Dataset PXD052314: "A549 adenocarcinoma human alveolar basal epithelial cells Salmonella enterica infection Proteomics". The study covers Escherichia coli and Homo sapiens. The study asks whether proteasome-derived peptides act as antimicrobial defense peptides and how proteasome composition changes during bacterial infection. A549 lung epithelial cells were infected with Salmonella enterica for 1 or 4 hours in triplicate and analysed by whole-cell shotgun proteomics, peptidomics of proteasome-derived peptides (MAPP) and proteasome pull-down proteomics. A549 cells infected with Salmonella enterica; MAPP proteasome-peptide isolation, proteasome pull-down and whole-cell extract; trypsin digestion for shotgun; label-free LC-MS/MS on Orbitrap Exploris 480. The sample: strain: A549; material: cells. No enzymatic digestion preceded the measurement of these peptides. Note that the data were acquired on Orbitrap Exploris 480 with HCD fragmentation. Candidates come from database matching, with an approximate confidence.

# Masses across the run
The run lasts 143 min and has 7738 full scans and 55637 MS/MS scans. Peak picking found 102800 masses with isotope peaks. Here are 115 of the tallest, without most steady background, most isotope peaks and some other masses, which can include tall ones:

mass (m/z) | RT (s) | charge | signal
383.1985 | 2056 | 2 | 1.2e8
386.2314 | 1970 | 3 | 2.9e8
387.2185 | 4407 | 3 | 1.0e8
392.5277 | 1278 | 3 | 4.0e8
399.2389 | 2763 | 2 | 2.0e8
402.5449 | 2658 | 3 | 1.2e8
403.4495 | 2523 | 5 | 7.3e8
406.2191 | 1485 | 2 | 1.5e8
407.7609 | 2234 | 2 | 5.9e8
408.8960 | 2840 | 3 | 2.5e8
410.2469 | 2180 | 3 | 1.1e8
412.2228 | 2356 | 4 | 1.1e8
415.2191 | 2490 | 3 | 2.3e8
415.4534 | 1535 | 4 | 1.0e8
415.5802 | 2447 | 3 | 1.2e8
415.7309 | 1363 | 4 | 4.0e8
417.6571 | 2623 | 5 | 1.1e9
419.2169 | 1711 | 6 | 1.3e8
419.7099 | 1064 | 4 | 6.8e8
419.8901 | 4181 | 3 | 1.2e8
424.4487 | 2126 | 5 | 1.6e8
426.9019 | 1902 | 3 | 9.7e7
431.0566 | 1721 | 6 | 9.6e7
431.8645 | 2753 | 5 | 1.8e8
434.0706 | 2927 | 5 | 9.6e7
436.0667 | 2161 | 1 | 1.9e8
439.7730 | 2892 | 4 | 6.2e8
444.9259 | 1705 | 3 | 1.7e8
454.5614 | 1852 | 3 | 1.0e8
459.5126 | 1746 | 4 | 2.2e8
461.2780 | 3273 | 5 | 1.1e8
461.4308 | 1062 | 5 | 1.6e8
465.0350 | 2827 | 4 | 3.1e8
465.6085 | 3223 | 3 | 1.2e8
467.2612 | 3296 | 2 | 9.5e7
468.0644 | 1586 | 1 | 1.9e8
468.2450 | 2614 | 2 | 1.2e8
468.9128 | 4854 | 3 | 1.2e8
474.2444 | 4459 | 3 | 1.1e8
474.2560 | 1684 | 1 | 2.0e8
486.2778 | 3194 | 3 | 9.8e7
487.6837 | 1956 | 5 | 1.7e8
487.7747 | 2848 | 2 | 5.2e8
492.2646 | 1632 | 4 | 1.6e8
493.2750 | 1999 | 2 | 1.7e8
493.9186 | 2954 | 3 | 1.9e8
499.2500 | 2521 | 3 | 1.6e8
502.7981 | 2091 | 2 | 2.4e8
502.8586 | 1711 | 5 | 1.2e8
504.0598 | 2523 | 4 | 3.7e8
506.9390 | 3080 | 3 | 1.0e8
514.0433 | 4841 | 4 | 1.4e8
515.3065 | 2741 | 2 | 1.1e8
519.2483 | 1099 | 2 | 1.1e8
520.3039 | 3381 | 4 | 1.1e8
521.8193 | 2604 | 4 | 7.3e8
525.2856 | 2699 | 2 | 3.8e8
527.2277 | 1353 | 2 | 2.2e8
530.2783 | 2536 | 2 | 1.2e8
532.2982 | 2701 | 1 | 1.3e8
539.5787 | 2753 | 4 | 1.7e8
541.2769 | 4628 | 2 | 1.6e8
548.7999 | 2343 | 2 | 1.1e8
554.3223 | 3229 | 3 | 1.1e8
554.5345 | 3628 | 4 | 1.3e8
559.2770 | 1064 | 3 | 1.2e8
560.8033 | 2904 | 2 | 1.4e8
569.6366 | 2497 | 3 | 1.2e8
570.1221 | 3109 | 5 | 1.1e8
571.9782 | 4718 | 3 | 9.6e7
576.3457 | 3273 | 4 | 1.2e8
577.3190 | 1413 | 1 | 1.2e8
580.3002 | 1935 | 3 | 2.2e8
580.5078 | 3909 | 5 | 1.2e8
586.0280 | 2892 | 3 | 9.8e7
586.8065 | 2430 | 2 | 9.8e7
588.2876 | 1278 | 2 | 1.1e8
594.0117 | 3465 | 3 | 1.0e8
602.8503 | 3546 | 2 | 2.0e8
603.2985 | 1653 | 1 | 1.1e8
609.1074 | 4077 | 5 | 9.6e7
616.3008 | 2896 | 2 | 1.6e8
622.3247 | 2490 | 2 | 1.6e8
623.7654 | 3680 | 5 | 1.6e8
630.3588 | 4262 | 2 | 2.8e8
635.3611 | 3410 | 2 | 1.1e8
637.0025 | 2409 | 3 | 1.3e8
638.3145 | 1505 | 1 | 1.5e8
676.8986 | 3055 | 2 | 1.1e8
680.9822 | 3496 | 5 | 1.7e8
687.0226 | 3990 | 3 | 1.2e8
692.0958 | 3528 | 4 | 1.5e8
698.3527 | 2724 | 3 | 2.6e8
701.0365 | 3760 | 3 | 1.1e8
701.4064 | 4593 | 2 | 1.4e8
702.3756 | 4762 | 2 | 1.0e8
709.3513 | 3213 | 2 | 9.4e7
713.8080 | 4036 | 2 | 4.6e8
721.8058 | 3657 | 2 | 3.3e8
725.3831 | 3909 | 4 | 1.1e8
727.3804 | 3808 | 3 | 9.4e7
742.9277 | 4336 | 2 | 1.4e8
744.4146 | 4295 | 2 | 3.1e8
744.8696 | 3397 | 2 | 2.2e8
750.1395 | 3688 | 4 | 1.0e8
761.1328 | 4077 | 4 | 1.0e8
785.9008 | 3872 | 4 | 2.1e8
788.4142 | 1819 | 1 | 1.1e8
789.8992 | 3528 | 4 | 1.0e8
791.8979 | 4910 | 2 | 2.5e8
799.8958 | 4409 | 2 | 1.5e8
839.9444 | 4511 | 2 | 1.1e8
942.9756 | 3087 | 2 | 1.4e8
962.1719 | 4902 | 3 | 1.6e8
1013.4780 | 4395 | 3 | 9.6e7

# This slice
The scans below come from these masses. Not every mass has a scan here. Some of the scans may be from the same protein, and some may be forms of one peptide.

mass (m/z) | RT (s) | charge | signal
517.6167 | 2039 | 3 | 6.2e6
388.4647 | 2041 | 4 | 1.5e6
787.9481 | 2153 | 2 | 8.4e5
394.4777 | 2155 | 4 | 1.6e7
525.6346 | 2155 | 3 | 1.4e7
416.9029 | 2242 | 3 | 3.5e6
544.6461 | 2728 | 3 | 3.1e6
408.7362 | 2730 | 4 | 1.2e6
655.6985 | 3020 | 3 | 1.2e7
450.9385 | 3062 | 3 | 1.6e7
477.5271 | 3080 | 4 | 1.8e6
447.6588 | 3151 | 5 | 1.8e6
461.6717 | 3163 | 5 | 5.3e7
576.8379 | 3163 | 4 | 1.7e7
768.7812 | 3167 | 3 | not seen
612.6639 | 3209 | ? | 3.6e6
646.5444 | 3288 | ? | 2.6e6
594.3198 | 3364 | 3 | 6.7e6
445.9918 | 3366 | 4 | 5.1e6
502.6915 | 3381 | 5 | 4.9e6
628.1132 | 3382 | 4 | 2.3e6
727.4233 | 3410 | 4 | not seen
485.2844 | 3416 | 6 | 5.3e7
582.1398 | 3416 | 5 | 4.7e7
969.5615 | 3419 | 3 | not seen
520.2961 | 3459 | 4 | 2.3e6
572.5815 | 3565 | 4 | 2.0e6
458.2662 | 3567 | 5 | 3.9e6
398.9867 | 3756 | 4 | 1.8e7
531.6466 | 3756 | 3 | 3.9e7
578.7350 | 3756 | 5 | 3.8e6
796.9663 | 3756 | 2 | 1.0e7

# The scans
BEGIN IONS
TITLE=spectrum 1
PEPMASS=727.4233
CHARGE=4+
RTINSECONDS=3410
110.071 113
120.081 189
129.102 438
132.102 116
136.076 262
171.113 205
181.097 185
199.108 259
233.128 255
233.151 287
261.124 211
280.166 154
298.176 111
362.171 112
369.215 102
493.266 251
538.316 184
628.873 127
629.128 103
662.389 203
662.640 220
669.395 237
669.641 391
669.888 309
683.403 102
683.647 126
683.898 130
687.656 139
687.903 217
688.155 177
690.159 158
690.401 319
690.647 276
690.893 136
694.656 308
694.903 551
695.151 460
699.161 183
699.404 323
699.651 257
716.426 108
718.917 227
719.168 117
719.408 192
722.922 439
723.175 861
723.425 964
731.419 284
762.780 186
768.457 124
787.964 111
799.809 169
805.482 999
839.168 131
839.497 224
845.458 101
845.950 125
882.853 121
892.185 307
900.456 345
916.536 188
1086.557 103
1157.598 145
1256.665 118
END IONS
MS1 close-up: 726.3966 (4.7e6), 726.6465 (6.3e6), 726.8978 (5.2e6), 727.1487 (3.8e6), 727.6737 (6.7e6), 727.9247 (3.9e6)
Annotation:
* 120.081 = imm(F)
* 132.102 = y1
* 136.076 = imm(Y)
* 233.151 = y2
* 362.171 = PYT internal
* 493.266 = y4
* 538.316 = y9^2+
* 716.426 = y6-H2O
* 722.922 = prec-H2O^4+
* 723.175 = prec-NH3^4+
* 723.425 = y12^2+
* 731.419 = b11^2+
* 762.780 = b18^3+
* 787.964 = b12^2+
* 805.482 = b19^3+
* 892.185 = b21^3+
* 916.536 = b14^2+
Proposed sequence: QRLKFRLNLYELKEGRQIKPYTL (90%)
Protein: Proteasome subunit beta type-3 (PSMB3, P49720)
Looks chimeric with: PTVASVPHSIINGY/2 at m/z 727.88, with b2 199.108, b3 298.176, b4 369.215, y8 900.456, y10 1086.557, y11 1157.598, y12 1256.665

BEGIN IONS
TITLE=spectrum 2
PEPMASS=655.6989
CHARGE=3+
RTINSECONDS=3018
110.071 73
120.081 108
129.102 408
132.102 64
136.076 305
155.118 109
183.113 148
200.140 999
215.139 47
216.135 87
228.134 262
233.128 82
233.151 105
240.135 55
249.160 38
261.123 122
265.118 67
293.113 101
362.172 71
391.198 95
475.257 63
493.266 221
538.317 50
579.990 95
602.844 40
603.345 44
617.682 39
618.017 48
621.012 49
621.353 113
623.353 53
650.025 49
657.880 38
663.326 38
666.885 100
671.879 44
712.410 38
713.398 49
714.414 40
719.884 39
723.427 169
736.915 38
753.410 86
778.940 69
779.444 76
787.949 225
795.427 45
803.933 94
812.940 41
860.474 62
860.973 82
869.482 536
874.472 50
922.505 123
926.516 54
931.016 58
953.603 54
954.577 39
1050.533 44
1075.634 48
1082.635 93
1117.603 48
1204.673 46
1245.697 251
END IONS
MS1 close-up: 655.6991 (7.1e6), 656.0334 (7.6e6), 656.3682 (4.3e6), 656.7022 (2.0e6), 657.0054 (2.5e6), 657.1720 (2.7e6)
Against scan 1, this peptide measures about 941.59 Da lighter. Recurring here: that scan's y1, y2, y4, y9^2+ and y12^2+.
Annotation:
* 132.102 = y1
* 136.076 = imm(Y)
* 200.140 = a2
* 215.139 = y2-H2O
* 228.134 = b2
* 233.128 = PY-CO internal
* 233.151 = y2
* 261.123 = PY internal
* 265.118 = YT internal
* 293.113 = YE internal
* 362.172 = PYT internal
* 391.198 = b3
* 475.257 = y4-H2O
* 493.266 = y4
* 538.317 = y9^2+
* 579.990 = y14^3+
* 602.844 = y10^2+
* 603.345 = y5-H2O
* 617.682 = y15^3+
* 618.017 = y15^3+ M+1
* 650.025 = prec-NH3^3+
* 657.880 = y11-H2O^2+
* 666.885 = y11^2+
* 723.427 = y12^2+
* 736.915 = b12^2+
* 778.940 = y13-H2O^2+
* 779.444 = y13-H2O^2+ M+1
* 787.949 = y13^2+
* 860.474 = y14-H2O^2+
* 860.973 = y14-NH3^2+
* 869.482 = y14^2+
* 1075.634 = y9
* 1204.673 = y10
Proposed sequence: NLYELKEGRQIKPYTL (99%)
Protein: Proteasome subunit beta type-3 (PSMB3, P49720)

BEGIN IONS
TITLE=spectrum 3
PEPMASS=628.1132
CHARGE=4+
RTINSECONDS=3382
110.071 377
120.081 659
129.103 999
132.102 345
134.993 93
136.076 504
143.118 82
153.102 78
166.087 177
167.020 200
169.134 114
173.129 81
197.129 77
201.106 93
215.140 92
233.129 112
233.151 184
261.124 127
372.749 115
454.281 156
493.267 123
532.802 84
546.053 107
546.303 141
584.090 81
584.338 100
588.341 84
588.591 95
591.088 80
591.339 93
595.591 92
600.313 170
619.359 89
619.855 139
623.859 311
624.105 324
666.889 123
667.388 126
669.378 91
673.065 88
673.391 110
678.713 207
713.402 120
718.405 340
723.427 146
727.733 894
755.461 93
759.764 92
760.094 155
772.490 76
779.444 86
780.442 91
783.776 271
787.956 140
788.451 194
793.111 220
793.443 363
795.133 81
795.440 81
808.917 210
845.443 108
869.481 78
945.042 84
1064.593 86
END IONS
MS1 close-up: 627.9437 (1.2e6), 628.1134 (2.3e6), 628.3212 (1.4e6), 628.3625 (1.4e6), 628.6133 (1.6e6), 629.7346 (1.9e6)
Relative to scan 1, this peptide measures about 397.24 Da lighter. Shared peaks include scan 1's y1, y2, y4 and y12^2+. Moved by the same mass, divided by the ion's charge: scan 1's b11^2+ to 532.802 (b8^2+ here), b19^3+ to 673.065 (b16^3+ here), b21^3+ to 759.764 (b18^3+ here).
Annotation:
* 120.081 = imm(F)
* 132.102 = y1
* 136.076 = imm(Y)
* 215.140 = y2-H2O
* 233.151 = y2
* 493.267 = y4
* 532.802 = b8^2+
* 623.859 = prec-NH3^4+
* 624.105 = prec-NH3^4+ M+1
* 666.889 = y11^2+
* 667.388 = y11^2+ M+1
* 673.065 = b16^3+
* 723.427 = y12^2+
* 755.461 = b6-NH3
* 759.764 = b18^3+
* 760.094 = b18^3+ M+1
* 772.490 = b6
* 779.444 = y13-NH3^2+
* 787.956 = y13^2+
* 788.451 = y13^2+ M+1
* 793.443 = b19^3+
* 869.481 = y14^2+
* 945.042 = b15^2+
* 1064.593 = b8
Proposed sequence: KFRLNLYELKEGRQIKPYTL (90%)
Protein: Proteasome subunit beta type-3 (PSMB3, P49720)

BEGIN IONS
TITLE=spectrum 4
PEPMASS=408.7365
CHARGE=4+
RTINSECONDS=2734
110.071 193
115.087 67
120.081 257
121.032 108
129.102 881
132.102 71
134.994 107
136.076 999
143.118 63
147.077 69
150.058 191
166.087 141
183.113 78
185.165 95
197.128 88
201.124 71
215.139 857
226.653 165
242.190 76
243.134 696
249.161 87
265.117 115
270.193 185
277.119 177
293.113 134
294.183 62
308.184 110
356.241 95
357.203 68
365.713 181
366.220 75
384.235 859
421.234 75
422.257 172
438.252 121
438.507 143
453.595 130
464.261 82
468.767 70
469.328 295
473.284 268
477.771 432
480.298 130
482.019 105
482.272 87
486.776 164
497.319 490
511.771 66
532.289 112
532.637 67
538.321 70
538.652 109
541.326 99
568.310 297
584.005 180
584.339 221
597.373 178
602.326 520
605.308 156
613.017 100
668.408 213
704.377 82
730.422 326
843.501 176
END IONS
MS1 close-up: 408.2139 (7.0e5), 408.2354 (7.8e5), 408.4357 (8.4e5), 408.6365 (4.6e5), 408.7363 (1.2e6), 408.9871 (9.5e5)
Annotation:
* 132.102 = y1
* 136.076 = imm(Y)
* 243.134 = y2-NH3
* 249.161 = b4^2+
* 265.117 = YE-CO internal
* 270.193 = b2
* 293.113 = YE internal
* 356.241 = a3
* 357.203 = y6-NH3^2+
* 365.713 = y6^2+
* 384.235 = b3
* 422.257 = y7^2+
* 473.284 = y4
* 477.771 = y8-H2O^2+
* 480.298 = b4-NH3
* 486.776 = y8^2+
* 497.319 = b4
* 568.310 = y9^2+
* 602.326 = y5
* 730.422 = y6
* 843.501 = y7
Proposed sequence: RLNLYELKEGRQI (99%)
Protein: Proteasome subunit beta type-3 (PSMB3, P49720)

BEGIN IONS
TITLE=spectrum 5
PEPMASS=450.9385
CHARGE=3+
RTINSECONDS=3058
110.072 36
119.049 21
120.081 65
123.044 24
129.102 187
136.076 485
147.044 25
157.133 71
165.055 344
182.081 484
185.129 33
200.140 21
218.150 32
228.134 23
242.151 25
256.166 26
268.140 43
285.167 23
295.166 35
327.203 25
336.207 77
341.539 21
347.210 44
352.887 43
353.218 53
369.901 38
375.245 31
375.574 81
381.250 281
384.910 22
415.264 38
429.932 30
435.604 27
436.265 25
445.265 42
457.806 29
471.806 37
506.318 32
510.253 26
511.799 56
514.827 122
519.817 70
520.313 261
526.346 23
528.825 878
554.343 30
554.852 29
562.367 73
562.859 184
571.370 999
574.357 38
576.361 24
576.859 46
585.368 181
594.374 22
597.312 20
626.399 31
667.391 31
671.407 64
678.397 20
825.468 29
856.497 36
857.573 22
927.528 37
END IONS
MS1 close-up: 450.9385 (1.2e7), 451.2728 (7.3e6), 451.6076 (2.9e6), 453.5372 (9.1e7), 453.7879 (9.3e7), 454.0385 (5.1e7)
Annotation:
* 120.081 = imm(F)
* 136.076 = imm(Y)
* 182.081 = y1
* 200.140 = LN-CO internal
* 228.134 = LN internal
* 268.140 = b2-NH3
* 285.167 = b2
* 295.166 = y2
* 415.264 = b6^2+
* 445.265 = prec-NH3^3+
* 471.806 = b7^2+
* 519.817 = b8-H2O^2+
* 520.313 = b8-NH3^2+
* 526.346 = b4
* 528.825 = b8^2+
* 576.361 = b9-H2O^2+
* 576.859 = b9-NH3^2+
* 585.368 = b9^2+
* 678.397 = y5
* 825.468 = y6
Proposed sequence: QRLKFRLNLY (99%)
Protein: Proteasome subunit beta type-3 (PSMB3, P49720)
Looks chimeric with: ALAAVAGGAPSVGIKA/3 at m/z 451.60, with b2 185.129, y2 218.150, b3 256.166, b4 327.203, y6 574.357, y7 671.407, y11 927.528

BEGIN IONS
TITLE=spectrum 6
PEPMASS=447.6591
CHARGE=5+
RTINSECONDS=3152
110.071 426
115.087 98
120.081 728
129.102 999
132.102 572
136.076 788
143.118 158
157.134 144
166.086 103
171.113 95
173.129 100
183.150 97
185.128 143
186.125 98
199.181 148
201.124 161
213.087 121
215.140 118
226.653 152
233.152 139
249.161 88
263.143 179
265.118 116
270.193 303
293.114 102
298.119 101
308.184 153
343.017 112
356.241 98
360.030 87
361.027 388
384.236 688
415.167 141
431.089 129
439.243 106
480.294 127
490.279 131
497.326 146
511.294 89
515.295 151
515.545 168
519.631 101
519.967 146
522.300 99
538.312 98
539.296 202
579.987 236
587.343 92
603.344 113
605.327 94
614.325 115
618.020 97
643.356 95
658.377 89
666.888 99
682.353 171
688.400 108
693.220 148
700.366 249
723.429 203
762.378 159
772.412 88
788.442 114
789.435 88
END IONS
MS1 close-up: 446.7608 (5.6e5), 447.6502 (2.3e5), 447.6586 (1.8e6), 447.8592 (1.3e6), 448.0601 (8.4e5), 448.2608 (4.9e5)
Relative to scan 2, the neutral mass is about 269.18 Da heavier. Recurring here: scan 2's y1, y2, y9^2+, y11^2+, y12^2+ and y14^3+. Moved by the same mass: that scan's b2 to 497.326 (b4 here).
Annotation:
* 132.102 = y1
* 136.076 = imm(Y)
* 215.140 = y2-H2O
* 233.152 = y2
* 249.161 = b4^2+
* 270.193 = b2
* 356.241 = a3
* 384.236 = b3
* 480.294 = b4-NH3
* 497.326 = b4
* 538.312 = y9^2+
* 579.987 = y14^3+
* 603.344 = y5-H2O
* 643.356 = b5-NH3
* 658.377 = y11-NH3^2+
* 666.888 = y11^2+
* 723.429 = y12^2+
* 772.412 = b6-NH3
* 789.435 = b6
Proposed sequence: RLNLYELKEGRQIKPYTL (90%)
Protein: Proteasome subunit beta type-3 (PSMB3, P49720)

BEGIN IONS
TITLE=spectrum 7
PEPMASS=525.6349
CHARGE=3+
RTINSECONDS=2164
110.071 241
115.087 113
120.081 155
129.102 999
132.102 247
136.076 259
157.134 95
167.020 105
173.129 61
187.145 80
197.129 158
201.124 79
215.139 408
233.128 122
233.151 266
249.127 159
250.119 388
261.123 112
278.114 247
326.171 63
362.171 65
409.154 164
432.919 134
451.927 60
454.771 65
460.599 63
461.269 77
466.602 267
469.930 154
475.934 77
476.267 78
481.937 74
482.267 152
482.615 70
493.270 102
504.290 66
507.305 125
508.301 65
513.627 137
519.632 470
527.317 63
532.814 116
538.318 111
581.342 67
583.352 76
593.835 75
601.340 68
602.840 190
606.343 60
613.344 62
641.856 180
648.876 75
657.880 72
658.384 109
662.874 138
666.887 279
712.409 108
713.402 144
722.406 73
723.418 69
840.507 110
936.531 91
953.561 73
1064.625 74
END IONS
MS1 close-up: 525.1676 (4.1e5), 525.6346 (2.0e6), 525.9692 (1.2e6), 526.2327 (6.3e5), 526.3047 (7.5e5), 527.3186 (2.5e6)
Against scan 2, the neutral mass is about 390.19 Da lighter. The peaks in common include that scan's y1, y2, y4, y9^2+, y10^2+, y11^2+ and y12^2+.
Annotation:
* 132.102 = y1
* 136.076 = imm(Y)
* 215.139 = a2
* 233.151 = y2
* 362.171 = PYT internal
* 482.267 = b4-H2O
* 493.270 = y4
* 519.632 = prec-H2O^3+
* 532.814 = b9-H2O^2+
* 538.318 = y9^2+
* 581.342 = b10-H2O^2+
* 593.835 = y10-H2O^2+
* 602.840 = y10^2+
* 657.880 = y11-H2O^2+
* 658.384 = y11-NH3^2+
* 662.874 = b11-H2O^2+
* 666.887 = y11^2+
* 713.402 = b6
* 722.406 = b12^2+
* 723.418 = y12^2+
* 936.531 = b8-H2O
* 1064.625 = b9-H2O
Proposed sequence: ELKEGRQIKPYTL (99%)
Protein: Proteasome subunit beta type-3 (PSMB3, P49720)

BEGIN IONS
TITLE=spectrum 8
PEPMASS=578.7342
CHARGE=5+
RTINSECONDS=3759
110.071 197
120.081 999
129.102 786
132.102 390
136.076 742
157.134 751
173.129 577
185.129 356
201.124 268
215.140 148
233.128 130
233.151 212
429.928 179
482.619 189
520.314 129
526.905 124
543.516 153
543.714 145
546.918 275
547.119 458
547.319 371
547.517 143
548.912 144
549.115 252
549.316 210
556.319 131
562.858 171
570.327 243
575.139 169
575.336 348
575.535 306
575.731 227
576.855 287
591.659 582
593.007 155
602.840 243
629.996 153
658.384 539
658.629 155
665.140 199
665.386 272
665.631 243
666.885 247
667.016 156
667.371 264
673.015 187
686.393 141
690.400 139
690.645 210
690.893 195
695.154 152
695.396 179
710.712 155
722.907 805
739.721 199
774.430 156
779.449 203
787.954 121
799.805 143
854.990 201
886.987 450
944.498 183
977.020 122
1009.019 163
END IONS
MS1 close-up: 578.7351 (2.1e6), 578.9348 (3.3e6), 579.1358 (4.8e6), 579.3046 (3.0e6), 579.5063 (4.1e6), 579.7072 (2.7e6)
Against scan 1, this peptide measures about 17.03 Da lighter. The peaks in common include that scan's y1 and y2. Shifted by that mass, divided by the ion's charge: that scan's b11^2+ to 722.907, b12^2+ to 779.449, b19^3+ to 799.805.
Annotation:
* 120.081 = imm(F)
* 132.102 = y1
* 136.076 = imm(Y)
* 215.140 = y2-H2O
* 233.151 = y2
* 482.619 = y12^3+
* 520.314 = b8^2+
* 575.139 = prec-H2O^5+
* 575.336 = prec-NH3^5+
* 575.535 = prec-NH3^5+ M+1
* 575.731 = prec-NH3^5+ M+2
* 576.855 = b9^2+
* 602.840 = y10^2+
* 658.384 = b10^2+
* 666.885 = y11^2+
* 722.907 = b11^2+
* 779.449 = b12^2+
* 787.954 = y13^2+
* 799.805 = b19^3+
Proposed sequence: (pyro)-QRLKFRLNLYELKEGRQIKPYTL (90%)
Protein: Proteasome subunit beta type-3 (PSMB3, P49720)

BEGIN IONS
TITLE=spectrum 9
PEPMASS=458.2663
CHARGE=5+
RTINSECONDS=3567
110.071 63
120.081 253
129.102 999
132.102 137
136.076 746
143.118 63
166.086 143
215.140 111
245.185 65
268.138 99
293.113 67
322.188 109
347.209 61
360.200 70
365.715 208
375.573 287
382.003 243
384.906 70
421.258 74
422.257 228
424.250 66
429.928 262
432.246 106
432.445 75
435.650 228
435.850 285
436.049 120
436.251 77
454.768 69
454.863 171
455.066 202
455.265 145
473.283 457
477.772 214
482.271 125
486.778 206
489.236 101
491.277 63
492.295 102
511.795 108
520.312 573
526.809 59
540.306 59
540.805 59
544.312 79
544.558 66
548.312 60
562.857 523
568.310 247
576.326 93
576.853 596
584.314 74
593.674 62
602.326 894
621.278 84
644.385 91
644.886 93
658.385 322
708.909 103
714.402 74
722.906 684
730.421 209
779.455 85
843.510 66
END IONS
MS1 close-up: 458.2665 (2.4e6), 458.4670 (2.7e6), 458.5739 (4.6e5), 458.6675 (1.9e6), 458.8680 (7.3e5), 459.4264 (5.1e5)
Relative to scan 8, the neutral mass is about 602.34 Da lighter. The peaks in common include scan 8's b8^2+, b9^2+, b10^2+, b11^2+, b12^2+ and y1. Shifted by that mass, divided by the ion's charge: that scan's y11^2+ to 365.715 (y6^2+ here), y13^2+ to 486.778 (y8^2+ here).
Annotation:
* 120.081 = imm(F)
* 132.102 = y1
* 136.076 = imm(Y)
* 268.138 = b2
* 293.113 = YE internal
* 347.209 = b8^3+
* 365.715 = y6^2+
* 384.906 = b9^3+
* 422.257 = y7^2+
* 454.863 = prec-NH3^5+
* 455.066 = prec-NH3^5+ M+1
* 455.265 = prec-NH3^5+ M+2
* 473.283 = y4
* 477.772 = y8-H2O^2+
* 482.271 = b11^3+
* 486.778 = y8^2+
* 492.295 = b4-NH3
* 511.795 = b8-NH3^2+
* 520.312 = b8^2+
* 568.310 = y9^2+
* 576.853 = b9^2+
* 584.314 = y5-H2O
* 593.674 = y14^3+
* 602.326 = y5
* 658.385 = b10^2+
* 714.402 = b11-NH3^2+
* 722.906 = b11^2+
* 730.421 = y6
* 779.455 = b12^2+
* 843.510 = y7
Proposed sequence: (pyro)-QRLKFRLNLYELKEGRQI (99%)
Protein: Proteasome subunit beta type-3 (PSMB3, P49720)

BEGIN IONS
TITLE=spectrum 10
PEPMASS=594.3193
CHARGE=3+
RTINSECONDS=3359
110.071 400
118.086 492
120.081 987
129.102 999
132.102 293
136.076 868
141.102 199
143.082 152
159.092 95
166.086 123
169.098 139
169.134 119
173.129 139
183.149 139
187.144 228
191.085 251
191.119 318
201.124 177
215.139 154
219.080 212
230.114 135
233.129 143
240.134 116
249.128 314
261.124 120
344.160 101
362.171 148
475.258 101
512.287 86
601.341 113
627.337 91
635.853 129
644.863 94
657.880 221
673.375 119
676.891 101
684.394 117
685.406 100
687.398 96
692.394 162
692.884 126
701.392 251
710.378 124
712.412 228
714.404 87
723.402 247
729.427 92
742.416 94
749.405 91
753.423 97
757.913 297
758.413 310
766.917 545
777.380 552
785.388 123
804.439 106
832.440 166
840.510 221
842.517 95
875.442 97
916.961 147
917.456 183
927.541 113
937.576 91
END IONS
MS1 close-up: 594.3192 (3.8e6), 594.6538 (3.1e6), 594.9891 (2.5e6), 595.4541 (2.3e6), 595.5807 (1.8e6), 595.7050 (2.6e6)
Annotation:
* 118.086 = y1
* 136.076 = imm(Y)
* 240.134 = b2-H2O
* 249.128 = y2
* 344.160 = PYT-H2O internal
* 362.171 = PYT internal
* 475.258 = PYTL internal
* 601.341 = b10^2+
* 657.880 = b11^2+
* 712.412 = b6
* 714.404 = b12-H2O^2+
* 723.402 = b12^2+
* 757.913 = b13-H2O^2+
* 758.413 = b13-NH3^2+
* 766.917 = b13^2+
* 832.440 = b14^2+
* 840.510 = b7
Proposed sequence: KEGRQIKPYTLMSMV (99%)
Protein: Proteasome subunit beta type-3 (PSMB3, P49720)

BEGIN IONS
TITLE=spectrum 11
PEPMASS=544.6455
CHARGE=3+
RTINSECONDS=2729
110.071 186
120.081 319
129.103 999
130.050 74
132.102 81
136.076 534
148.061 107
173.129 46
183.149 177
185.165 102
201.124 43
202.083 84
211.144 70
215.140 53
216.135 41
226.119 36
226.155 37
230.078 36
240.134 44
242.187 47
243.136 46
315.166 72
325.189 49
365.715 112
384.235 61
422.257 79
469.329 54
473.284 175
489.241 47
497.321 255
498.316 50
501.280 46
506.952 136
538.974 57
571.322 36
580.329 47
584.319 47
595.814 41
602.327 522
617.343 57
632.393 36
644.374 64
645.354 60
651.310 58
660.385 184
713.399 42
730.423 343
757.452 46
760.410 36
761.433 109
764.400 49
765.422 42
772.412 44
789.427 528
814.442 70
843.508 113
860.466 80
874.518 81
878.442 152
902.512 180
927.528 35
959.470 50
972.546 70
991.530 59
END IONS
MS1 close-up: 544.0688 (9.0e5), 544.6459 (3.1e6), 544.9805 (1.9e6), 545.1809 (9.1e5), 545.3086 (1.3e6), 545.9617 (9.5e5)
Same neutral mass as scan 4, at another charge and at about the same time. Shared peaks include scan 4's b4, y1, y4, y5, y6, y6^2+, y7 and y7^2+.
Annotation:
* 132.102 = y1
* 136.076 = imm(Y)
* 242.187 = LK internal
* 243.136 = y2-NH3
* 315.166 = KEG internal
* 365.715 = y6^2+
* 384.235 = b3
* 422.257 = y7^2+
* 469.329 = a4
* 473.284 = y4
* 497.321 = b4
* 538.974 = prec-NH3^3+
* 571.322 = b9-H2O^2+
* 580.329 = b9^2+
* 584.319 = y5-H2O
* 602.327 = y5
* 632.393 = a5
* 660.385 = b5
* 713.399 = y6-NH3
* 730.423 = y6
* 761.433 = a6
* 789.427 = b6
* 843.508 = y7
* 874.518 = a7
* 902.512 = b7
* 972.546 = y8
Proposed sequence: RLNLYELKEGRQI (99%)
Protein: Proteasome subunit beta type-3 (PSMB3, P49720)

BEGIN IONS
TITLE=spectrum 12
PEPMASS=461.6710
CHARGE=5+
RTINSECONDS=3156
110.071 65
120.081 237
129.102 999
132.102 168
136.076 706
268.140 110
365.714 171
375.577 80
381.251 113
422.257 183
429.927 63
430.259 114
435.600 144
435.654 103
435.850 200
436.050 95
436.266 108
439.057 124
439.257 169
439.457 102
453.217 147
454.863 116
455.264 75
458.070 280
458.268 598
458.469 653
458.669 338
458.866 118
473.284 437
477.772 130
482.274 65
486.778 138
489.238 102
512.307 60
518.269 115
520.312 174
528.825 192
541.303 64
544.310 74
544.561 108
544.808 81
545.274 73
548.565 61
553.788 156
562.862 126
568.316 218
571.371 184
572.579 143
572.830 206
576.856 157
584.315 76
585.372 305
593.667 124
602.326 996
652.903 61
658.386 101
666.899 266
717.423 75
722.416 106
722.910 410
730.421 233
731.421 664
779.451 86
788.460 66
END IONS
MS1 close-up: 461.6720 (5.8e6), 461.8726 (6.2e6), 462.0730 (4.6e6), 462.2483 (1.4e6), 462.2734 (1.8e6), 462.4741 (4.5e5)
Against scan 9, the neutral mass is about 17.02 Da heavier. The peaks in common include that scan's y1, y4, y5, y6, y6^2+, y7^2+, y8^2+ and y14^3+. Moved by the same mass, divided by the ion's charge: that scan's b8^2+ to 528.825, b9^2+ to 585.372, b10^2+ to 666.899, b11^2+ to 731.421.
Annotation:
* 120.081 = imm(F)
* 132.102 = y1
* 136.076 = imm(Y)
* 268.140 = b2-NH3
* 365.714 = y6^2+
* 422.257 = y7^2+
* 458.070 = prec-H2O^5+
* 458.268 = prec-NH3^5+
* 458.469 = prec-NH3^5+ M+1
* 458.669 = prec-NH3^5+ M+2
* 458.866 = prec-NH3^5+ M+3
* 473.284 = y4
* 477.772 = y8-H2O^2+
* 486.778 = y8^2+
* 520.312 = b8-NH3^2+
* 528.825 = b8^2+
* 576.856 = b9-NH3^2+
* 584.315 = y5-H2O
* 585.372 = b9^2+
* 593.667 = y14^3+
* 602.326 = y5
* 658.386 = b10-NH3^2+
* 666.899 = b10^2+
* 722.416 = b11-H2O^2+
* 722.910 = b11-NH3^2+
* 730.421 = y6
* 731.421 = b11^2+
* 779.451 = b12-NH3^2+
Proposed sequence: QRLKFRLNLYELKEGRQI (99%)
Protein: Proteasome subunit beta type-3 (PSMB3, P49720)

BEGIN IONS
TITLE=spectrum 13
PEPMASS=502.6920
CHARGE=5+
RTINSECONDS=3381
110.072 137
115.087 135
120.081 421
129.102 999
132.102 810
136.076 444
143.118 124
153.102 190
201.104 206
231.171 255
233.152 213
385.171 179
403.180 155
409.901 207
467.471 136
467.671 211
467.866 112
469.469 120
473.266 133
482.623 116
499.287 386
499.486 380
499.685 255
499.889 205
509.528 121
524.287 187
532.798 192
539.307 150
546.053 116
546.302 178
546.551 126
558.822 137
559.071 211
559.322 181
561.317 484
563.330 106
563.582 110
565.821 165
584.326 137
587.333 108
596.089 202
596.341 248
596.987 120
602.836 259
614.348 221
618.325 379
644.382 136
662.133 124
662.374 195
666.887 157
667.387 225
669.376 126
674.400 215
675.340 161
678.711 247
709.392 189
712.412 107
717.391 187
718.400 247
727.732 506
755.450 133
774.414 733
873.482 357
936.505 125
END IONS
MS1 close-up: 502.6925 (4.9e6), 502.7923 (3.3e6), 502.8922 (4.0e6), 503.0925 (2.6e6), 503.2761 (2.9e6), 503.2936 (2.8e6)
Same neutral mass as scan 3, at another charge and at about the same time. Recurring here: scan 3's b8^2+, y1, y2 and y11^2+.
Annotation:
* 120.081 = imm(F)
* 132.102 = y1
* 136.076 = imm(Y)
* 233.152 = y2
* 482.623 = y12^3+
* 499.287 = prec-NH3^5+
* 499.486 = prec-NH3^5+ M+1
* 499.685 = prec-NH3^5+ M+2
* 499.889 = prec-NH3^5+ M+3
* 524.287 = b8-NH3^2+
* 532.798 = b8^2+
* 602.836 = y10^2+
* 644.382 = b10-H2O^2+
* 666.887 = y11^2+
* 667.387 = y11^2+ M+1
* 709.392 = b11-NH3^2+
* 755.450 = b6-NH3
Proposed sequence: KFRLNLYELKEGRQIKPYTL (90%)
Protein: Proteasome subunit beta type-3 (PSMB3, P49720)

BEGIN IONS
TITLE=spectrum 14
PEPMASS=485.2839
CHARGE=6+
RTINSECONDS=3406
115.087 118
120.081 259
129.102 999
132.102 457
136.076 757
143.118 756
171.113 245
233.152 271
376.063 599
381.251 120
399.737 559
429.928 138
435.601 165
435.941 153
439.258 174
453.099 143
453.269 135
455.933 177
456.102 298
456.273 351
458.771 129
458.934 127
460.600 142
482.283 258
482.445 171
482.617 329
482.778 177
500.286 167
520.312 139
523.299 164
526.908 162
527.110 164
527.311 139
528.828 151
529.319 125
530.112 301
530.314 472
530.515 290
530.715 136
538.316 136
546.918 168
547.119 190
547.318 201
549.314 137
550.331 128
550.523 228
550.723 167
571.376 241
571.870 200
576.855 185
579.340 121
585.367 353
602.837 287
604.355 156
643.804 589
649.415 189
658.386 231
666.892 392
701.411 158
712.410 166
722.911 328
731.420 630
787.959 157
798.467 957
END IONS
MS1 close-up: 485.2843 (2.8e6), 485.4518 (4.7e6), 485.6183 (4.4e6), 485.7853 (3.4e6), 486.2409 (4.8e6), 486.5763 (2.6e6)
Same neutral mass as scan 1, at another charge and at about the same time. Recurring here: scan 1's b11^2+, b12^2+, y1, y2 and y9^2+.
Annotation:
* 120.081 = imm(F)
* 132.102 = y1
* 136.076 = imm(Y)
* 233.152 = y2
* 482.283 = prec-H2O^6+
* 482.445 = prec-NH3^6+
* 482.617 = y12^3+
* 520.312 = b8-NH3^2+
* 528.828 = b8^2+
* 538.316 = y9^2+
* 576.855 = b9-NH3^2+
* 585.367 = b9^2+
* 602.837 = y10^2+
* 658.386 = b10-NH3^2+
* 666.892 = b10^2+
* 722.911 = b11-NH3^2+
* 731.420 = b11^2+
* 787.959 = b12^2+
Proposed sequence: QRLKFRLNLYELKEGRQIKPYTL (90%)
Protein: Proteasome subunit beta type-3 (PSMB3, P49720)

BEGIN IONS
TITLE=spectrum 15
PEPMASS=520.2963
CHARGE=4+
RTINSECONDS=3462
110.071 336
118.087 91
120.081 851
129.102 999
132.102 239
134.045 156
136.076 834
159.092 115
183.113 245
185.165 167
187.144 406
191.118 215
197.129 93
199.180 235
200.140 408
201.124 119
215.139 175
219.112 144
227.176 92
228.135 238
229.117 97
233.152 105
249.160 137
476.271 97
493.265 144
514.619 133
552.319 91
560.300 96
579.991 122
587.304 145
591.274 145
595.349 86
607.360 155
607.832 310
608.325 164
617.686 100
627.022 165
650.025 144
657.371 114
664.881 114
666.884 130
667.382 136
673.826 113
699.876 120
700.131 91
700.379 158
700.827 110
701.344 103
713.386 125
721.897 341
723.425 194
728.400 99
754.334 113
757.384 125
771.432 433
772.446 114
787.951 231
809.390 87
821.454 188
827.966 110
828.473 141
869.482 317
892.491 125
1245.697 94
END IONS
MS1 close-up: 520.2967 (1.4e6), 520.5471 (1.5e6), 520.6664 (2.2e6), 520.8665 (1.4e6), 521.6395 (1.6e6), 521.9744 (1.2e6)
Relative to scan 2, this peptide measures about 113.08 Da heavier. The peaks in common include scan 2's y2, y4, y11^2+, y12^2+, y13^2+, y14^2+, y14^3+ and y15^3+.
Annotation:
* 132.102 = y1
* 136.076 = imm(Y)
* 200.140 = a2
* 215.139 = y2-H2O
* 228.135 = b2
* 233.152 = y2
* 493.265 = y4
* 579.991 = y14^3+
* 617.686 = y15^3+
* 666.884 = y11^2+
* 667.382 = y11^2+ M+1
* 723.425 = y12^2+
* 728.400 = b6-H2O
* 787.951 = y13^2+
* 869.482 = y14^2+
Proposed sequence: LNLYELKEGRQIKPYTL (99%)
Protein: Proteasome subunit beta type-3 (PSMB3, P49720)

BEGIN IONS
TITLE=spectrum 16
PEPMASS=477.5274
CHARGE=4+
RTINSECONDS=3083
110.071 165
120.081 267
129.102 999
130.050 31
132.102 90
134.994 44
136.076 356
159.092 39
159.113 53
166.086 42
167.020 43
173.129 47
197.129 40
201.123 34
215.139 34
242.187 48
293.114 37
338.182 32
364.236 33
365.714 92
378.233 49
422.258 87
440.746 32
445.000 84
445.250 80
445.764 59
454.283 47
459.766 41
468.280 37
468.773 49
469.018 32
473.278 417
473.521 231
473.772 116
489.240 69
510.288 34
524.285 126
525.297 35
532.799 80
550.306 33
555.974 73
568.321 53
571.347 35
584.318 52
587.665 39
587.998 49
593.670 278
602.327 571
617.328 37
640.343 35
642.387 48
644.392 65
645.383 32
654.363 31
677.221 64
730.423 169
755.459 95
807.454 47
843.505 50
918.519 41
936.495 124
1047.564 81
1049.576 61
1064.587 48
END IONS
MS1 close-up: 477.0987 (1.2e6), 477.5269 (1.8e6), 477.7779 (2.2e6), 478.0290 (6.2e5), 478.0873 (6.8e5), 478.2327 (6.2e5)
Compared with scan 4, this peptide measures about 275.16 Da heavier. The peaks in common include that scan's y1, y5, y6, y6^2+, y7 and y7^2+.
Annotation:
* 120.081 = imm(F)
* 132.102 = y1
* 136.076 = imm(Y)
* 242.187 = LK internal
* 293.114 = YE internal
* 365.714 = y6^2+
* 378.233 = b6-NH3^2+
* 422.258 = y7^2+
* 459.766 = b7-NH3^2+
* 468.280 = b7^2+
* 524.285 = b8-NH3^2+
* 532.799 = b8^2+
* 584.318 = y5-H2O
* 593.670 = y14^3+
* 602.327 = y5
* 730.423 = y6
* 755.459 = b6-NH3
* 807.454 = y13-H2O^2+
* 843.505 = y7
* 918.519 = b7-NH3
* 1047.564 = b8-NH3
* 1064.587 = b8
Proposed sequence: KFRLNLYELKEGRQI (99%)
Protein: Proteasome subunit beta type-3 (PSMB3, P49720)

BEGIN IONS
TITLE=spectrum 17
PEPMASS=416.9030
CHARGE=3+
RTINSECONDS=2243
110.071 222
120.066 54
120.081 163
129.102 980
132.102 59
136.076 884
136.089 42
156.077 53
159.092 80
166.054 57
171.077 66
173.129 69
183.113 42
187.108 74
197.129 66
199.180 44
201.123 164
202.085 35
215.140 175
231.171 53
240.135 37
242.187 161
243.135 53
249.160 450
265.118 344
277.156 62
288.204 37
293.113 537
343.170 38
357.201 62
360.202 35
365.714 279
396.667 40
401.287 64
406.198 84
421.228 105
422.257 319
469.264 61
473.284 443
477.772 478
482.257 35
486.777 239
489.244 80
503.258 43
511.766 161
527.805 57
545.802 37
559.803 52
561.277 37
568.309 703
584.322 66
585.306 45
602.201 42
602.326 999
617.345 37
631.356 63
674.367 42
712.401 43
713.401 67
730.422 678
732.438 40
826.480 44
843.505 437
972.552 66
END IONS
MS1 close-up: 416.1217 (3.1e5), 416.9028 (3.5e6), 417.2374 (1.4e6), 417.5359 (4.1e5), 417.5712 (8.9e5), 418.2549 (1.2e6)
Relative to scan 11, the neutral mass is about 383.23 Da lighter. The peaks in common include scan 11's y1, y4, y5, y6, y6^2+, y7, y7^2+ and y8. Shifted by that mass: scan 11's b5 to 277.156 (b2 here), b6 to 406.198 (b3 here).
Annotation:
* 132.102 = y1
* 136.076 = imm(Y)
* 242.187 = LK internal
* 243.135 = y2-NH3
* 249.160 = a2
* 265.118 = YE-CO internal
* 277.156 = b2
* 293.113 = YE internal
* 343.170 = EGR internal
* 357.201 = y6-NH3^2+
* 365.714 = y6^2+
* 406.198 = b3
* 422.257 = y7^2+
* 473.284 = y4
* 477.772 = y8-H2O^2+
* 486.777 = y8^2+
* 559.803 = y9-NH3^2+
* 568.309 = y9^2+
* 584.322 = y5-H2O
* 585.306 = y5-NH3
* 602.326 = y5
* 713.401 = y6-NH3
* 730.422 = y6
* 826.480 = y7-NH3
* 843.505 = y7
* 972.552 = y8
Proposed sequence: LYELKEGRQI (99%)
Protein: Proteasome subunit beta type-3 (PSMB3, P49720)

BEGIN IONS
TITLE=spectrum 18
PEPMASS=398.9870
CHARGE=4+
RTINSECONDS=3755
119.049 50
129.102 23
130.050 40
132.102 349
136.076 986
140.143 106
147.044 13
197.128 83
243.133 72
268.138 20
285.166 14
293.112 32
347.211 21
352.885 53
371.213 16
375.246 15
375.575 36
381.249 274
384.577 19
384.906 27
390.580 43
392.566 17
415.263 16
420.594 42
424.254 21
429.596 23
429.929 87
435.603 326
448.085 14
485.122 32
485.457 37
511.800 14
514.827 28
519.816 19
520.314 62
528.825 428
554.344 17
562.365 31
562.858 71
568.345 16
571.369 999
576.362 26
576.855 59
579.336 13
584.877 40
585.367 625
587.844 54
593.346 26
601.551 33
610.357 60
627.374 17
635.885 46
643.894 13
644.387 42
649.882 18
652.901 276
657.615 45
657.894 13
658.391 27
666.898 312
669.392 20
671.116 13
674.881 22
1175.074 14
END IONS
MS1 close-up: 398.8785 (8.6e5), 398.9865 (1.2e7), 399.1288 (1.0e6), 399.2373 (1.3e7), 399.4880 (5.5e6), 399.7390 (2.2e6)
Relative to scan 5, the neutral mass is about 242.13 Da heavier. Recurring here: that scan's b2, b6^2+, b8^2+ and b9^2+.
Annotation:
* 132.102 = y1
* 136.076 = imm(Y)
* 243.133 = y2-H2O
* 268.138 = b2-NH3
* 285.166 = b2
* 293.112 = YE internal
* 352.885 = b8^3+
* 390.580 = b9^3+
* 415.263 = b6^2+
* 519.816 = b8-H2O^2+
* 520.314 = b8-NH3^2+
* 528.825 = b8^2+
* 576.362 = b9-H2O^2+
* 576.855 = b9-NH3^2+
* 585.367 = b9^2+
* 657.894 = b10-H2O^2+
* 658.391 = b10-NH3^2+
* 666.898 = b10^2+
Proposed sequence: QRLKFRLNLYEL (95%)
Protein: Proteasome subunit beta type-3 (PSMB3, P49720)

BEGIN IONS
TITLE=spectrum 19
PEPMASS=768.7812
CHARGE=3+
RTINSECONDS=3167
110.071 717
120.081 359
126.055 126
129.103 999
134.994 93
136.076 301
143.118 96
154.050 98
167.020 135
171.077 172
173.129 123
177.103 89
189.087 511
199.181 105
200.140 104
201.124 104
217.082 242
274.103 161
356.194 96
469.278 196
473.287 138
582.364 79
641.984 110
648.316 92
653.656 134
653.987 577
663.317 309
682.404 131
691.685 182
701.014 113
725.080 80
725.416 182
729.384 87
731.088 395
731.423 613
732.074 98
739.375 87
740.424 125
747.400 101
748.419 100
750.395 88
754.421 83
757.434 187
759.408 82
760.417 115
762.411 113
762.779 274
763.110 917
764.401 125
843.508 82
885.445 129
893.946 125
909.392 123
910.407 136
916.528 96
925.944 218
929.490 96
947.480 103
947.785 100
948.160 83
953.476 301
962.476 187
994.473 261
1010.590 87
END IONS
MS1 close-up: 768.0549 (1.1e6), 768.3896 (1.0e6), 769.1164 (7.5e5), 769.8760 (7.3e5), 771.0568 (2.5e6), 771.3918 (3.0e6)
Relative to scan 9, this peptide measures about 17.03 Da heavier. Shared peaks include scan 9's y4 and y7. Shifted by that mass, divided by the ion's charge: that scan's b11^2+ to 731.423.
Annotation:
* 120.081 = imm(F)
* 136.076 = imm(Y)
* 473.287 = y4
* 731.423 = b11^2+
* 762.779 = prec-H2O^3+
* 763.110 = prec-NH3^3+
* 843.508 = y7
* 916.528 = b14^2+
* 1010.590 = y16^2+
Proposed sequence: QRLKFRLNLYELKEGRQI (60%)
Protein: Proteasome subunit beta type-3 (PSMB3, P49720), if the peptide is right

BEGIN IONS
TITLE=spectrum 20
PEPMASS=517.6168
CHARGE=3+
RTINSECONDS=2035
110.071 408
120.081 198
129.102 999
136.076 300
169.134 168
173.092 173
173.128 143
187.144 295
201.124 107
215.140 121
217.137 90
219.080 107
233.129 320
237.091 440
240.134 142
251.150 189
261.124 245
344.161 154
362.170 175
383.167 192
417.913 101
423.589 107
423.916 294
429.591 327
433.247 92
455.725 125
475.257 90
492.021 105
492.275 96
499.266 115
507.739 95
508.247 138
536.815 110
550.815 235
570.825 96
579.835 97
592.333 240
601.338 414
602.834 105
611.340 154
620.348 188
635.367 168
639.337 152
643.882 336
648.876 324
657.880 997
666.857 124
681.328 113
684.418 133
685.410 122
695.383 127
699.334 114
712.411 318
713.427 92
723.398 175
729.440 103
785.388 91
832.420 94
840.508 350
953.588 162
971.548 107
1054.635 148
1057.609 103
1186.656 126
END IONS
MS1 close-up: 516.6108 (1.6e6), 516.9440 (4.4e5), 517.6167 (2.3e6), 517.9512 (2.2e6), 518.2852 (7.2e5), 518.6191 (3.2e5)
Relative to scan 10, this peptide measures about 230.11 Da lighter. The peaks in common include that scan's b6, b7, b10^2+, b11^2+ and b12^2+.
Annotation:
* 136.076 = imm(Y)
* 219.080 = y2-H2O
* 237.091 = y2
* 240.134 = b2-H2O
* 344.161 = PYT-H2O internal
* 362.170 = PYT internal
* 475.257 = PYTL internal
* 550.815 = b9^2+
* 592.333 = b10-H2O^2+
* 601.338 = b10^2+
* 648.876 = b11-H2O^2+
* 657.880 = b11^2+
* 684.418 = a6
* 695.383 = b6-NH3
* 712.411 = b6
* 723.398 = b12^2+
* 840.508 = b7
Proposed sequence: KEGRQIKPYTLMS (99%)
Protein: Proteasome subunit beta type-3 (PSMB3, P49720)

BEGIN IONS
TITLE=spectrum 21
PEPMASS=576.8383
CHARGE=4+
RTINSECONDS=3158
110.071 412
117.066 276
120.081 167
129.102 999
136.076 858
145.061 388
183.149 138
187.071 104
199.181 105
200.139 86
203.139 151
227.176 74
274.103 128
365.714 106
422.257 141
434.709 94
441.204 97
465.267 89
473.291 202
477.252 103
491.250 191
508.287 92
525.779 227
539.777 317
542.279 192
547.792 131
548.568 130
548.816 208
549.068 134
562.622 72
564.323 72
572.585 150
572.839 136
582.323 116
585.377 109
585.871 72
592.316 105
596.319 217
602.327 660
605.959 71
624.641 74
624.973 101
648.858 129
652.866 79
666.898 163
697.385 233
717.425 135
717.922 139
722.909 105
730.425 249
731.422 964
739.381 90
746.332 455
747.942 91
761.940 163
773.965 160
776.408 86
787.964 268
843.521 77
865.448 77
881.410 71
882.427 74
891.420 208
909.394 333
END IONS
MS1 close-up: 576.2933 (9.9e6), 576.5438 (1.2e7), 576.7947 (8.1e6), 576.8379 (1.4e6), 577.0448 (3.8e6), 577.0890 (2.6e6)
Same neutral mass as scan 12, at another charge and at about the same time. Recurring here: that scan's b9^2+, b10^2+, b11^2+, y4, y5, y6, y6^2+ and y7^2+.
Annotation:
* 120.081 = imm(F)
* 136.076 = imm(Y)
* 365.714 = y6^2+
* 422.257 = y7^2+
* 473.291 = y4
* 572.585 = prec-NH3^4+
* 572.839 = prec-NH3^4+ M+1
* 585.377 = b9^2+
* 602.327 = y5
* 666.898 = b10^2+
* 722.909 = b11-NH3^2+
* 730.425 = y6
* 731.422 = b11^2+
* 787.964 = b12^2+
Proposed sequence: QRLKFRLNLYELKEGRQI (90%)
Protein: Proteasome subunit beta type-3 (PSMB3, P49720)

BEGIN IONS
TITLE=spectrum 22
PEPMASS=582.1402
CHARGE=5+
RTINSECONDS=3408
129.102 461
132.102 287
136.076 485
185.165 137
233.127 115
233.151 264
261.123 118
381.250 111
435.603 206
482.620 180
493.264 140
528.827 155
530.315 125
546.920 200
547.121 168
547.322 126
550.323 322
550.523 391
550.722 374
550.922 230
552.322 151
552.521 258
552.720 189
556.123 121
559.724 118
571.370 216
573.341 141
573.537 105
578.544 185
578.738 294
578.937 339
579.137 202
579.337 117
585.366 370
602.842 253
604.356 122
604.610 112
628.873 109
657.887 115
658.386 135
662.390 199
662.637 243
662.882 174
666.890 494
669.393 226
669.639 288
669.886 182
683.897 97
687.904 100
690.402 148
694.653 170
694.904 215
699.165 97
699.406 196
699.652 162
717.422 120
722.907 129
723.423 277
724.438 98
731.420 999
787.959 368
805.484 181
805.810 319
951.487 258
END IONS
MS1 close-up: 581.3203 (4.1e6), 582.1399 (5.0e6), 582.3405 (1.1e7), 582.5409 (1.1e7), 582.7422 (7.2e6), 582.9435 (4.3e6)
The same neutral mass as scan 1, in a different charge state and at about the same time. The peaks in common include scan 1's b11^2+, b12^2+, b19^3+, y1, y2, y4 and y12^2+.
Annotation:
* 132.102 = y1
* 136.076 = imm(Y)
* 233.151 = y2
* 482.620 = y12^3+
* 493.264 = y4
* 528.827 = b8^2+
* 578.544 = prec-H2O^5+
* 578.738 = prec-NH3^5+
* 578.937 = prec-NH3^5+ M+1
* 579.137 = prec-NH3^5+ M+2
* 579.337 = prec-NH3^5+ M+3
* 585.366 = b9^2+
* 602.842 = y10^2+
* 657.887 = b10-H2O^2+
* 658.386 = b10-NH3^2+
* 666.890 = b10^2+
* 717.422 = y6-NH3
* 722.907 = b11-NH3^2+
* 723.423 = y12^2+
* 731.420 = b11^2+
* 787.959 = b12^2+
* 805.484 = b19^3+
Proposed sequence: QRLKFRLNLYELKEGRQIKPYTL (90%)
Protein: Proteasome subunit beta type-3 (PSMB3, P49720)

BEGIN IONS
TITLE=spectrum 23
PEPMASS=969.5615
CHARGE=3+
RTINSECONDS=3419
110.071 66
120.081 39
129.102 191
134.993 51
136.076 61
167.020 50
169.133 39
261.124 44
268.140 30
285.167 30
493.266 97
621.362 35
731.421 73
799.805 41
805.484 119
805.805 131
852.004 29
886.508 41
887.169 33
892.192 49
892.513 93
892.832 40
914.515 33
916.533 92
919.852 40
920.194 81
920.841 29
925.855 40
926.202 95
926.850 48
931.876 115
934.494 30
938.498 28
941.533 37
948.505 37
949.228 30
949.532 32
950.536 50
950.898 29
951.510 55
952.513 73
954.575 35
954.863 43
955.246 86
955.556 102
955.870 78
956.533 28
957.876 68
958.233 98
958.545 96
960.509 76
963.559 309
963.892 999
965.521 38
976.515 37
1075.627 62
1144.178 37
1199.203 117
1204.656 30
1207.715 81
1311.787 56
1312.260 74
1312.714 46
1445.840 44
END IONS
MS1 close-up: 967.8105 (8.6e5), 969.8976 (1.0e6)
Same neutral mass as scan 1, at another charge and at about the same time. The peaks in common include scan 1's b11^2+, b14^2+ and y4.
Annotation:
* 120.081 = imm(F)
* 136.076 = imm(Y)
* 261.124 = PY internal
* 268.140 = b2-NH3
* 285.167 = b2
* 493.266 = y4
* 621.362 = y5
* 731.421 = b11^2+
* 852.004 = b13^2+
* 916.533 = b14^2+
* 963.559 = prec-H2O^3+
* 963.892 = prec-NH3^3+
* 1075.627 = y9
* 1199.203 = b19-NH3^2+
* 1204.656 = y10
* 1207.715 = b19^2+
* 1445.840 = y12
Proposed sequence: QRLKFRLNLYELKEGRQIKPYTL (90%)
Protein: Proteasome subunit beta type-3 (PSMB3, P49720)

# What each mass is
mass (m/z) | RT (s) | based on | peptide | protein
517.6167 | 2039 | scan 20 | KEGRQIKPYTLMS | PSMB3
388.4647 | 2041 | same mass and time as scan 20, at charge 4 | KEGRQIKPYTLMS | PSMB3
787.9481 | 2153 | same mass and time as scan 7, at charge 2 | ELKEGRQIKPYTL | PSMB3
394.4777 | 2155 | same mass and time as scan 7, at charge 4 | ELKEGRQIKPYTL | PSMB3
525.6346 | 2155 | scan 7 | ELKEGRQIKPYTL | PSMB3
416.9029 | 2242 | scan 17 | LYELKEGRQI | PSMB3
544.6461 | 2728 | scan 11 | RLNLYELKEGRQI | PSMB3
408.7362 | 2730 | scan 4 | RLNLYELKEGRQI | PSMB3
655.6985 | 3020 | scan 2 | NLYELKEGRQIKPYTL | PSMB3
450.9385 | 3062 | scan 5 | QRLKFRLNLY | PSMB3
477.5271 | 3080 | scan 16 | KFRLNLYELKEGRQI | PSMB3
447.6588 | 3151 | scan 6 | RLNLYELKEGRQIKPYTL | PSMB3
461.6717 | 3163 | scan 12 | QRLKFRLNLYELKEGRQI | PSMB3
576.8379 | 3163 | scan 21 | QRLKFRLNLYELKEGRQI | PSMB3
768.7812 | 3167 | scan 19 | QRLKFRLNLYELKEGRQI (uncertain) | PSMB3, if the peptide is right
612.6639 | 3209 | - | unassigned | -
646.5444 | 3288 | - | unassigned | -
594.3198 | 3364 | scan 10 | KEGRQIKPYTLMSMV | PSMB3
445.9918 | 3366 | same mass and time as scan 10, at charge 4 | KEGRQIKPYTLMSMV | PSMB3
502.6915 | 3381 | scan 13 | KFRLNLYELKEGRQIKPYTL | PSMB3
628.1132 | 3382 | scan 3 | KFRLNLYELKEGRQIKPYTL | PSMB3
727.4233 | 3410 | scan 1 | QRLKFRLNLYELKEGRQIKPYTL | PSMB3
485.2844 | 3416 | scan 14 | QRLKFRLNLYELKEGRQIKPYTL | PSMB3
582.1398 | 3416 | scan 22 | QRLKFRLNLYELKEGRQIKPYTL | PSMB3
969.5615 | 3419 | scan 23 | QRLKFRLNLYELKEGRQIKPYTL | PSMB3
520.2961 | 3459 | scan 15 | LNLYELKEGRQIKPYTL | PSMB3
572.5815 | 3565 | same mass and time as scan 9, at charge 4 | (pyro)-QRLKFRLNLYELKEGRQI | PSMB3
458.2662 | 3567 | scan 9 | (pyro)-QRLKFRLNLYELKEGRQI | PSMB3
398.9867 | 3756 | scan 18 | QRLKFRLNLYEL | PSMB3
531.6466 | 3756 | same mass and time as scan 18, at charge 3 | QRLKFRLNLYEL | PSMB3
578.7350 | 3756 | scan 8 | (pyro)-QRLKFRLNLYELKEGRQIKPYTL | PSMB3
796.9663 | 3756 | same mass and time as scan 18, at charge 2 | QRLKFRLNLYEL | PSMB3

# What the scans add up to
- Scans 1, 2, 3, 4, 5, 6, 7, 8, 9, 10, 11, 12, 13, 14, 15, 16, 17, 18, 20, 21, 22 and 23: 14 peptides of Proteasome subunit beta type-3 (PSMB3, P49720). These scans cover residues 65-91 of its 205 residues. Scan 19 may belong here too.